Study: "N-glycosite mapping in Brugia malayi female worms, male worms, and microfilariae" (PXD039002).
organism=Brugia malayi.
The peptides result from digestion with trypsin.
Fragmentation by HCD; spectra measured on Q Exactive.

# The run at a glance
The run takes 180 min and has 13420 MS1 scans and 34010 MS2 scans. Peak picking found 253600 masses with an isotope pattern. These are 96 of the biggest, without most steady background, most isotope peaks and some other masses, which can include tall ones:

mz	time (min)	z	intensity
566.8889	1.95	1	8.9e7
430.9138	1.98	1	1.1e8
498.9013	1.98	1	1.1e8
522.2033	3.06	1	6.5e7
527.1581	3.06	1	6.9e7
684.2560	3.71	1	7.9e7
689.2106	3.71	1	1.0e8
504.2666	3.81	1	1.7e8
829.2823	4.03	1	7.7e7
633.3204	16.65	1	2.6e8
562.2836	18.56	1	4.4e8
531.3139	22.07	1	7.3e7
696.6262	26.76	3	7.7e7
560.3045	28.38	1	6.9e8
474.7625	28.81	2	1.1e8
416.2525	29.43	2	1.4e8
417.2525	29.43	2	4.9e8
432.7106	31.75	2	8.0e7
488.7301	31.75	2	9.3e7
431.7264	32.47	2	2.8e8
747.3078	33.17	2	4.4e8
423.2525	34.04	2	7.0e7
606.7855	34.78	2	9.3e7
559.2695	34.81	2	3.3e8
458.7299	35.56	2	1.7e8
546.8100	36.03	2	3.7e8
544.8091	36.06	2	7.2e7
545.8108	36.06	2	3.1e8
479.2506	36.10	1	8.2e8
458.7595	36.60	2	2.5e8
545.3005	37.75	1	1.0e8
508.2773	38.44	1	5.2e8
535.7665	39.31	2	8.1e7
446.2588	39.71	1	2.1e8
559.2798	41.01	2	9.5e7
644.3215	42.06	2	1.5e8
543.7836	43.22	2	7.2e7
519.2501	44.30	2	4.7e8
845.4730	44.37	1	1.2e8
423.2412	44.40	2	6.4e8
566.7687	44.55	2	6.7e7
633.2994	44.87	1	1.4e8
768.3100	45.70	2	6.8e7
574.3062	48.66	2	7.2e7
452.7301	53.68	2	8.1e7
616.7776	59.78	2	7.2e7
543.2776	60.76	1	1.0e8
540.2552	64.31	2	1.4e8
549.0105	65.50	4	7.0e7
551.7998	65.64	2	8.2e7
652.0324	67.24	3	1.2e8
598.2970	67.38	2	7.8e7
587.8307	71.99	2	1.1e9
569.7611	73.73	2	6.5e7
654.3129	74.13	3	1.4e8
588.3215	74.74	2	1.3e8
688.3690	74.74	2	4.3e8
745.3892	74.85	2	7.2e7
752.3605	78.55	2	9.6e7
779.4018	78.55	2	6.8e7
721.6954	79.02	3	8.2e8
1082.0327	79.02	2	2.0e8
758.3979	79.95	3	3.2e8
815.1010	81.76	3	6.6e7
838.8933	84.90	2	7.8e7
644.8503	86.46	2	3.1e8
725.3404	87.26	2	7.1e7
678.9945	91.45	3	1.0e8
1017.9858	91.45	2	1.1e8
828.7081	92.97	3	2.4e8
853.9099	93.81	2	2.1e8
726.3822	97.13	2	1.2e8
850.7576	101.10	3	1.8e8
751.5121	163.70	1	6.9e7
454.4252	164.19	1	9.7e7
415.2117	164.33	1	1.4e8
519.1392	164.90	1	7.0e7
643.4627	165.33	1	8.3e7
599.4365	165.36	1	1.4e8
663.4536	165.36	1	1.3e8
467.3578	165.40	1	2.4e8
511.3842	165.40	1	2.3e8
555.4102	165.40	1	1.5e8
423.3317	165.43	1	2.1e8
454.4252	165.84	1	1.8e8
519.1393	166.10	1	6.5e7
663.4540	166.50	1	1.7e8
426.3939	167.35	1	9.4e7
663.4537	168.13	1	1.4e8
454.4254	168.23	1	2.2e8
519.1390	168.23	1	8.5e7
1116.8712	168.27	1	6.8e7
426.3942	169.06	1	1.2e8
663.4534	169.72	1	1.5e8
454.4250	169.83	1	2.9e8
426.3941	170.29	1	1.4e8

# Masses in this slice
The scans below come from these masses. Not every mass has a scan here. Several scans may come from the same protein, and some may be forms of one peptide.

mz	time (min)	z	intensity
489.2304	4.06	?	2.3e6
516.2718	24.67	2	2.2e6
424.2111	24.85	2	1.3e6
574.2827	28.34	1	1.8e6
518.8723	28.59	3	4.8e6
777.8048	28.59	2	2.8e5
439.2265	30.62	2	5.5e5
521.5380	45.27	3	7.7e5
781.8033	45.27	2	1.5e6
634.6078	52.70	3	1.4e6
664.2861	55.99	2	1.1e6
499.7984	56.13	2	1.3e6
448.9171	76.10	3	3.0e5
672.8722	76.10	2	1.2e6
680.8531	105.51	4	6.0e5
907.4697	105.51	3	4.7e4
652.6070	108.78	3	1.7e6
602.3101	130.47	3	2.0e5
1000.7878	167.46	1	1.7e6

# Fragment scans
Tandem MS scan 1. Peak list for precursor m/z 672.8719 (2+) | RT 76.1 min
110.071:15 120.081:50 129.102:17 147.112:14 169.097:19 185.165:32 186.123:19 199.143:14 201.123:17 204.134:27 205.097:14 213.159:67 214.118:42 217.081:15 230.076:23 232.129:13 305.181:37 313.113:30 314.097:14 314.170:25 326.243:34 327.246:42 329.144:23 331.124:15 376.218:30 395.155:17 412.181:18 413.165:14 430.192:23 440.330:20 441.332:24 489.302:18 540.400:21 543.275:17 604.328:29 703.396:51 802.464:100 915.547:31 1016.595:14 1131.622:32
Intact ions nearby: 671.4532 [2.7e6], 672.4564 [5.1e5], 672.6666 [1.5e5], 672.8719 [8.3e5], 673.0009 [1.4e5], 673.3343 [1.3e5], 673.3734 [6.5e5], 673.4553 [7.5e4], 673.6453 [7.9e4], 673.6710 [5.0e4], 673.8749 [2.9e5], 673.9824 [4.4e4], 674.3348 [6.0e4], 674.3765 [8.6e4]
Assignment: VNDTIVVDIATGK (99%)
Ion assignments:
mz,ion
147.112,y1+
204.134,y2+
305.181,y3+
376.218,y4+
489.302,y5+
604.328,y6+
703.396,y7+
802.464,y8+
915.547,y9+
1016.595,y10+
1131.622,y11+
214.118,b2+
329.144,b3+
430.192,b4+
543.275,b5+
129.102,y1-H2O+
412.181,b4-H2O+
413.165,b4-NH3+
186.123,a2+
185.165,IV-CO internal
199.143,VV internal
213.159,IV internal
217.081,DT internal
230.076,ND internal
313.113,NDT-H2O internal
314.170,VVD internal
331.124,NDT internal

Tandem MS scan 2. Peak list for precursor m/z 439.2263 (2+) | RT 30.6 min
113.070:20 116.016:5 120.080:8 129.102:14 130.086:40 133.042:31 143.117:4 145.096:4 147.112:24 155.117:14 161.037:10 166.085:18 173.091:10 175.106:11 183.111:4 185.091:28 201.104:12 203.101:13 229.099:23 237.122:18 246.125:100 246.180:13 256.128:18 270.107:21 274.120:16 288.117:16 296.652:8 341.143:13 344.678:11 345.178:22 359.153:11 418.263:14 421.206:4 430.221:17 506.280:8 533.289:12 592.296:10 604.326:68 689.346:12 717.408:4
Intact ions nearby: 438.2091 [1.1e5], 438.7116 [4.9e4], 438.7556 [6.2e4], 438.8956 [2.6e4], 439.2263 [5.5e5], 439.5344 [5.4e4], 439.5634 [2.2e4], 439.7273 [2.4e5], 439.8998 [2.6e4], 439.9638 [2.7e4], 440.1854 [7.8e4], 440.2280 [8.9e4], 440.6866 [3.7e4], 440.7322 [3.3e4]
Assignment: C[Carbamidomethyl]LADTAVK (99%)
Ion assignments:
mz,ion
147.112,y1+
246.180,y2+
418.263,y4+
533.289,y5+
604.326,y6+
717.408,y7+
274.120,b2+
129.102,y1-H2O+
130.086,y1-NH3+
133.042,a1+
246.125,a2+
430.221,p-H2O++
145.096,TA-CO internal
173.091,TA internal
270.107,ADT-H2O internal
288.117,ADT internal
359.153,ADTA internal

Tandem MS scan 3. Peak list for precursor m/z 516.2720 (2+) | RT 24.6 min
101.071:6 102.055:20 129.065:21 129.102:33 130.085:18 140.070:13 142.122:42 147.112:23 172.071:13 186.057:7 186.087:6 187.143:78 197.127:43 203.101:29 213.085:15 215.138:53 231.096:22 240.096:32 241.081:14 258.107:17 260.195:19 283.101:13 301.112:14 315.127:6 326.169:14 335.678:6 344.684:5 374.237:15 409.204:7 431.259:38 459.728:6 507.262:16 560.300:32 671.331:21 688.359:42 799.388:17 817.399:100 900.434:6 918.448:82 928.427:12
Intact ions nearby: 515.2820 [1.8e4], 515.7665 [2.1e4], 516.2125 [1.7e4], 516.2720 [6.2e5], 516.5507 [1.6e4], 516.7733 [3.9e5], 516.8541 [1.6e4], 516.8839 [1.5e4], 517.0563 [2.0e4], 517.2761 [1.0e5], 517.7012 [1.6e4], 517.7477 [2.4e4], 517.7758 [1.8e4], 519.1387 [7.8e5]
Assignment: ITEQEGNIK (99%)
Ion assignments:
mz,ion
147.112,y1+
260.195,y2+
374.237,y3+
431.259,y4+
560.300,y5+
688.359,y6+
344.684,y6++
817.399,y7+
409.204,y7++
918.448,y8+
459.728,y8++
215.138,b2+
129.102,y1-H2O+
130.085,y1-NH3+
671.331,y6-NH3+
335.678,y6-H2O++
799.388,y7-H2O+
900.434,y8-H2O+
197.127,b2-H2O+
326.169,b3-H2O+
187.143,a2+
507.262,p-H2O++
172.071,GN internal
203.101,TE-CO internal
213.085,TE-H2O internal
231.096,TE internal
240.096,EQ-H2O internal
258.107,EQ internal
283.101,EGN-H2O internal
301.112,EGN internal
315.127,QEG internal
101.071,imm(Q)
102.055,imm(E)

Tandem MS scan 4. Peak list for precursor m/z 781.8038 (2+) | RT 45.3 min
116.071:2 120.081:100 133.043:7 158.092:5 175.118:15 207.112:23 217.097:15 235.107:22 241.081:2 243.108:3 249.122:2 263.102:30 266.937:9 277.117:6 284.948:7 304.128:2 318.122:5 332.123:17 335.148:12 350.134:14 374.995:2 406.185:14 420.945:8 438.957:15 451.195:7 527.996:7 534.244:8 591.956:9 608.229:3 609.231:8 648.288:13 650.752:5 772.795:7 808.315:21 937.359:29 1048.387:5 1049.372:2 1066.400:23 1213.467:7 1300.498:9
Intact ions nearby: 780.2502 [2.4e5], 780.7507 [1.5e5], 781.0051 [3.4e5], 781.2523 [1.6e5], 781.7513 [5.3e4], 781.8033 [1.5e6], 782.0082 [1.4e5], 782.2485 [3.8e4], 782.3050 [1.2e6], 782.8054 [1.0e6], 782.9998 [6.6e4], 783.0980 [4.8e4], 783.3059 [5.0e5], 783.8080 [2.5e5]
Assignment: FDSFEEC[Carbamidomethyl]NQAC[Carbamidomethyl]R (99%)
Ion assignments:
mz,ion
175.118,y1+
335.148,y2+
406.185,y3+
534.244,y4+
648.288,y5+
808.315,y6+
937.359,y7+
1066.400,y8+
1213.467,y9+
1300.498,y10+
650.752,y10++
263.102,b2+
350.134,b3+
158.092,y1-NH3+
318.122,y2-NH3+
1048.387,y8-H2O+
1049.372,y8-NH3+
332.123,b3-H2O+
608.229,b5-H2O+
235.107,a2+
772.795,p-H2O++
243.108,NQ internal
249.122,FE-CO internal
277.117,FE internal
120.081,imm(F)
133.043,imm(C(cam))

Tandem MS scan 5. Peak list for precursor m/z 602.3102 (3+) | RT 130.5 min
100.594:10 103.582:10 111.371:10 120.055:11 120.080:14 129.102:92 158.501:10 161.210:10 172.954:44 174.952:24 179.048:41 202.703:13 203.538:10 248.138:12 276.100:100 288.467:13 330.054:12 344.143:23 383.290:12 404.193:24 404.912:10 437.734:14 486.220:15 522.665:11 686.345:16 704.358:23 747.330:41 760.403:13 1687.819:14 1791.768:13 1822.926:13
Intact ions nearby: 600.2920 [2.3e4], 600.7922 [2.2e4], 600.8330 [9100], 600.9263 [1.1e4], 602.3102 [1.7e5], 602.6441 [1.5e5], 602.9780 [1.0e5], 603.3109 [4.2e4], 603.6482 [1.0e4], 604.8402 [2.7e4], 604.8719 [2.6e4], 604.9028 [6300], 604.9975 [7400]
Assignment: QFVTDIVAALDDLKPC[Carbamidomethyl] (90%)
Ion assignments:
mz,ion
179.048,y1+
276.100,y2+
404.193,y3+
747.330,y6+
704.358,b6+
686.345,b6-H2O+
248.138,a2+
344.143,LDD internal
120.080,imm(F)

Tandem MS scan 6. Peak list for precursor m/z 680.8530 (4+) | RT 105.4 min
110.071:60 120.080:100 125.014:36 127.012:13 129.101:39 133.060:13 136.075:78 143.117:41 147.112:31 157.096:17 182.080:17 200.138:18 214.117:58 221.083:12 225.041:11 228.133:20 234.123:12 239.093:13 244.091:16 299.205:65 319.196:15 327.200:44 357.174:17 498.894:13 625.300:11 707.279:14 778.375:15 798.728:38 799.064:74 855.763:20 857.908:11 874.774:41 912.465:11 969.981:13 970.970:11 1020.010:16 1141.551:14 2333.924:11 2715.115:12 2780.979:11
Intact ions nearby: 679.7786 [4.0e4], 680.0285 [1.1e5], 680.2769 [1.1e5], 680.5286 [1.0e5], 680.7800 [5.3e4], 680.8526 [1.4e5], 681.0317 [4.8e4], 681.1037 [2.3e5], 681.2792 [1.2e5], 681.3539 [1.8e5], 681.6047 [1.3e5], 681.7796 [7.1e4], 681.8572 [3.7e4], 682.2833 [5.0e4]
Assignment: VGGIIDQVDGIVHFTHAVDEDAIATK (90%)
Ion assignments:
mz,ion
147.112,y1+
319.196,y3+
912.465,y17++
969.981,y18++
798.728,y22+++
157.096,b2+
214.117,b3+
327.200,b4+
129.101,a2+
299.205,a4+
228.133,GGI internal
357.174,IDQ internal
110.071,imm(H)
120.080,imm(F)
799.064,y22+++ iso1

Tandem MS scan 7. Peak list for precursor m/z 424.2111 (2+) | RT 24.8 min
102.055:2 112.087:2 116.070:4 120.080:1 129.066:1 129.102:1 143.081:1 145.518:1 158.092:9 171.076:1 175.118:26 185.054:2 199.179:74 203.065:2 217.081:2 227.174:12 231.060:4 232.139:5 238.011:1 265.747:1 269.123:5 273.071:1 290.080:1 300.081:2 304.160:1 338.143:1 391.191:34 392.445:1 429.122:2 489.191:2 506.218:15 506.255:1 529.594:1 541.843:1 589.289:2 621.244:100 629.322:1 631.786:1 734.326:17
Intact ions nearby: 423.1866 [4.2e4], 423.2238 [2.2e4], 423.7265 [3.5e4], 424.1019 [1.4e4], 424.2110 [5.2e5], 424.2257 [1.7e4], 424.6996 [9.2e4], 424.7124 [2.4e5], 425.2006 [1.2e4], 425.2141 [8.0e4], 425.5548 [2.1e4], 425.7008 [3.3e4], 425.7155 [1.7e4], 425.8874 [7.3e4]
Assignment: LIDDSER (99%)
Ion assignments:
mz,ion
175.118,y1+
304.160,y2+
391.191,y3+
506.218,y4+
621.244,y5+
734.326,y6+
227.174,b2+
158.092,y1-NH3+
489.191,y4-NH3+
199.179,a2+
185.054,DS-H2O internal
203.065,DS internal
217.081,SE internal
231.060,DD internal
102.055,imm(E)
112.087,imm(R-NH3)

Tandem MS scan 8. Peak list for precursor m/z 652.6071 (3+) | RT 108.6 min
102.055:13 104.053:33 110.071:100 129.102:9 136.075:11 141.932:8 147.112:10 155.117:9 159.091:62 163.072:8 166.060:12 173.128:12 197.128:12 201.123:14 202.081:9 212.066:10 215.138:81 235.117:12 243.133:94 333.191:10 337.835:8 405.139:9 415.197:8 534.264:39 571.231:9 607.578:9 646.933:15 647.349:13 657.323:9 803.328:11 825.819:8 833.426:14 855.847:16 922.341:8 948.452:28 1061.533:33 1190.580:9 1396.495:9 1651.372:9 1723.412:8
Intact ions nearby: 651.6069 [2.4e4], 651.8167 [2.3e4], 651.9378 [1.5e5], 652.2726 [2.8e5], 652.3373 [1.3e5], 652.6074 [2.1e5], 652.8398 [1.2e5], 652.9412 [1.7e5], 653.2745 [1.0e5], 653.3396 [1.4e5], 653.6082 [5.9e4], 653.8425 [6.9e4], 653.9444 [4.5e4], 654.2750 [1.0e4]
Assignment: no confident match

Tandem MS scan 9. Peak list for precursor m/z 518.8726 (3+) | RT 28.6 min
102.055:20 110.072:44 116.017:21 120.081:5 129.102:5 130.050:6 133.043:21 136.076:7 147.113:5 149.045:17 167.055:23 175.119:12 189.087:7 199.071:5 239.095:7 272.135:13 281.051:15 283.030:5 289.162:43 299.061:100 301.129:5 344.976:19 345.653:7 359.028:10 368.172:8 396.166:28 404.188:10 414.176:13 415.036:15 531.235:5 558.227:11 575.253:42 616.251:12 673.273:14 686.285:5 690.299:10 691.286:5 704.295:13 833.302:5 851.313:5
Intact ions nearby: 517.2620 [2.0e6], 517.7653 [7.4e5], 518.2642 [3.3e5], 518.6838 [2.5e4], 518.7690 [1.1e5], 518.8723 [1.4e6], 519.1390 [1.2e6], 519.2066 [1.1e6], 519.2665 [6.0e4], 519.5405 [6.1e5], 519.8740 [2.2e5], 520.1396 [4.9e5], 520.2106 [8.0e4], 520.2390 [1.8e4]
Assignment: EFHYGGC[Carbamidomethyl]EGNDNR (99%)
Ion assignments:
mz,ion
175.119,y1+
289.162,y2+
404.188,y3+
575.253,y5+
704.295,y6+
414.176,b3+
691.286,b6+
851.313,b7+
272.135,y2-NH3+
558.227,y5-NH3+
686.285,y6-H2O+
396.166,b3-H2O+
616.251,b5-H2O+
673.273,b6-H2O+
833.302,b7-H2O+
102.055,a1+
301.129,HY internal
110.072,imm(H)
120.081,imm(F)
133.043,imm(C(cam))
136.076,imm(Y)

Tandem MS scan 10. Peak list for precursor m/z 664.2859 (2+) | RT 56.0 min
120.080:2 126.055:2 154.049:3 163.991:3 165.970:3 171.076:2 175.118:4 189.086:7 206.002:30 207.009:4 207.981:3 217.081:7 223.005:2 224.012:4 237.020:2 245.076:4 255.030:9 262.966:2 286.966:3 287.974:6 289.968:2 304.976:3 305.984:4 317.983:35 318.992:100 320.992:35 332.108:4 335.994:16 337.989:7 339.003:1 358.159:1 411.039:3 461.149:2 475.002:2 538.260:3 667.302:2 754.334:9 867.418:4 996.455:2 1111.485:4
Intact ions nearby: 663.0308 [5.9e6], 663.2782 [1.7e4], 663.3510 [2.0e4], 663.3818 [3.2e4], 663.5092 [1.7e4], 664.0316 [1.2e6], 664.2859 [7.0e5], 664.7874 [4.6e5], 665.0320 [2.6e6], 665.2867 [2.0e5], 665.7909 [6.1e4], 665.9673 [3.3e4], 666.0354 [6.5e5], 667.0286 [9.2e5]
Assignment: SEDELSETFDR (90%)
Ion assignments:
mz,ion
175.118,y1+
538.260,y4+
667.302,y5+
754.334,y6+
867.418,y7+
996.455,y8+
1111.485,y9+
217.081,b2+
332.108,b3+
461.149,b4+
189.086,a2+
120.080,imm(F)

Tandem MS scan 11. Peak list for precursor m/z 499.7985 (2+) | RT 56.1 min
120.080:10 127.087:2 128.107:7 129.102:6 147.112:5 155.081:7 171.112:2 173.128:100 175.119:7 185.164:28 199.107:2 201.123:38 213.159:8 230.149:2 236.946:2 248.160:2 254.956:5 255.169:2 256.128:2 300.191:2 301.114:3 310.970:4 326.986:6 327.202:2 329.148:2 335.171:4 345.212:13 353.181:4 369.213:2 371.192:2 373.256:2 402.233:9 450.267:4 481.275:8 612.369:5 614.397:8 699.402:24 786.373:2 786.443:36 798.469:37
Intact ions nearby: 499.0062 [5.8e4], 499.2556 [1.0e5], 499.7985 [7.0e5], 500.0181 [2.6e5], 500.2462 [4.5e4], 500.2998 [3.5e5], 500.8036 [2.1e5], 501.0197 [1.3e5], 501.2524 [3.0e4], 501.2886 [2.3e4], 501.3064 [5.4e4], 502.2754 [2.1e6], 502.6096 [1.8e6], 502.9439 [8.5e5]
Assignment: SIVSLPGPTK (99%)
Ion assignments:
mz,ion
147.112,y1+
248.160,y2+
345.212,y3+
402.233,y4+
612.369,y6+
699.402,y7+
798.469,y8+
201.123,b2+
300.191,b3+
129.102,y1-H2O+
230.149,y2-H2O+
327.202,y3-H2O+
481.275,y5-H2O+
369.213,b4-H2O+
173.128,a2+
127.087,PG-CO internal
155.081,PG internal
171.112,PT-CO internal
185.164,IV-CO internal
199.107,PT internal
213.159,IV internal
256.128,GPT internal
353.181,PGPT internal

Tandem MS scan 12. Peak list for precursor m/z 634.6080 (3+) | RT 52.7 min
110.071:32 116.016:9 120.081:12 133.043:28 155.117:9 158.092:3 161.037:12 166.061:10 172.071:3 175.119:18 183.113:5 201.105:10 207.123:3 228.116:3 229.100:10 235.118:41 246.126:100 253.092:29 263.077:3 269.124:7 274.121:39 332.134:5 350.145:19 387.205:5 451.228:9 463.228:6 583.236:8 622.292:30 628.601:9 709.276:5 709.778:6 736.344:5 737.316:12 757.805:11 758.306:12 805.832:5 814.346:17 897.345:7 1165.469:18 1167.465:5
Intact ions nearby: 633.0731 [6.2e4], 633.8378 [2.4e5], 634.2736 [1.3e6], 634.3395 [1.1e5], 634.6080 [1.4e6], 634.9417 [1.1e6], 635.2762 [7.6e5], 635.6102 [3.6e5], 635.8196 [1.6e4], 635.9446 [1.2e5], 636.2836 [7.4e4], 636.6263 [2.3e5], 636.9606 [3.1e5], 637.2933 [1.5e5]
Assignment: C[Carbamidomethyl]ILPHDPGNC[Carbamidomethyl]DGNFER as its M+1 isotope (99%)
Ion assignments:
mz,ion
175.119,y1+
451.228,y3+
622.292,y5+
737.316,y6+
897.345,y7+
1165.469,y10+
583.236,y10++
709.276,y12++
757.805,y13++
814.346,y14++
274.121,b2+
387.205,b3+
736.344,b6+
158.092,y1-NH3+
805.832,y14-NH3++
133.043,a1+
246.126,a2+
628.601,p-NH3+++
172.071,GN internal
207.123,PH-CO internal
235.118,PH internal
253.092,HD internal
269.124,PGN internal
350.145,PHD internal
463.228,LPHD internal
110.071,imm(H)
120.081,imm(F)
709.778,y12++ iso1
758.306,y13++ iso1

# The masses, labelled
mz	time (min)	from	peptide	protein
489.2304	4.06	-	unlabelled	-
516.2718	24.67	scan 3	ITEQEGNIK	bma-rps-4
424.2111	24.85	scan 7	LIDDSER	Serine/arginine-rich splicing factor 5 (A0A4E9FP68)
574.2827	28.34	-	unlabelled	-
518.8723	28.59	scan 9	EFHYGGC[Carbamidomethyl]EGNDNR	BPTI/Kunitz inhibitor domain-containing protein (A0A4E9FY93)
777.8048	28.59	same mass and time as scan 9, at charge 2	EFHYGGC[Carbamidomethyl]EGNDNR	BPTI/Kunitz inhibitor domain-containing protein (A0A4E9FY93)
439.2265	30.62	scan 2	C[Carbamidomethyl]LADTAVK	MICOS complex subunit MIC10 (A0A0H5S8G9)
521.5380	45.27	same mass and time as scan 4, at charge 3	FDSFEEC[Carbamidomethyl]NQAC[Carbamidomethyl]R	BPTI/Kunitz inhibitor domain-containing protein (A0A4E9FY93)
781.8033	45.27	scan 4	FDSFEEC[Carbamidomethyl]NQAC[Carbamidomethyl]R	BPTI/Kunitz inhibitor domain-containing protein (A0A4E9FY93)
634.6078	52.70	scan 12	C[Carbamidomethyl]ILPHDPGNC[Carbamidomethyl]DGNFER as its M+1 isotope	BPTI/Kunitz inhibitor domain-containing protein (A0A4E9FY93)
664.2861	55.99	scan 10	SEDELSETFDR	MICOS complex subunit MIC10 (A0A0H5S8G9)
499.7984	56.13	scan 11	SIVSLPGPTK	bma-rps-4
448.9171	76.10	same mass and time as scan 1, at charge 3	VNDTIVVDIATGK	bma-rps-4
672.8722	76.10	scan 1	VNDTIVVDIATGK	bma-rps-4
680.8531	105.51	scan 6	VGGIIDQVDGIVHFTHAVDEDAIATK	Bma-csn-4
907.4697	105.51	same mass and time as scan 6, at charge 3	VGGIIDQVDGIVHFTHAVDEDAIATK	Bma-csn-4
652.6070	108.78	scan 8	unlabelled	-
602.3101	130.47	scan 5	QFVTDIVAALDDLKPC[Carbamidomethyl]	Bma-csn-4
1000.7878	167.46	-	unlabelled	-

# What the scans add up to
- Scans 1, 3 and 11: 3 peptides of 40S ribosomal protein S4 (bma-rps-4, A0A1P6C990). These scans cover residues 114-122, 156-168 and 234-243 of its 263 residues.
- Scans 2 and 10: 2 peptides of MICOS complex subunit MIC10 (Bm4332, A0A0H5S8G9). These scans cover residues 5-23 of its 209 residues.
- Scans 4, 9 and 12: 3 peptides of BPTI/Kunitz inhibitor domain-containing protein (Bm18146, A0A4E9FY93). These scans cover residues 36-60 and 71-86 of its 200 residues.
- Scans 5 and 6: 2 peptides of COP9 signalosome complex subunit 4 (Bma-csn-4, A0A1P6C9C2). These scans cover residues 123-138 and 408-433 of its 472 residues.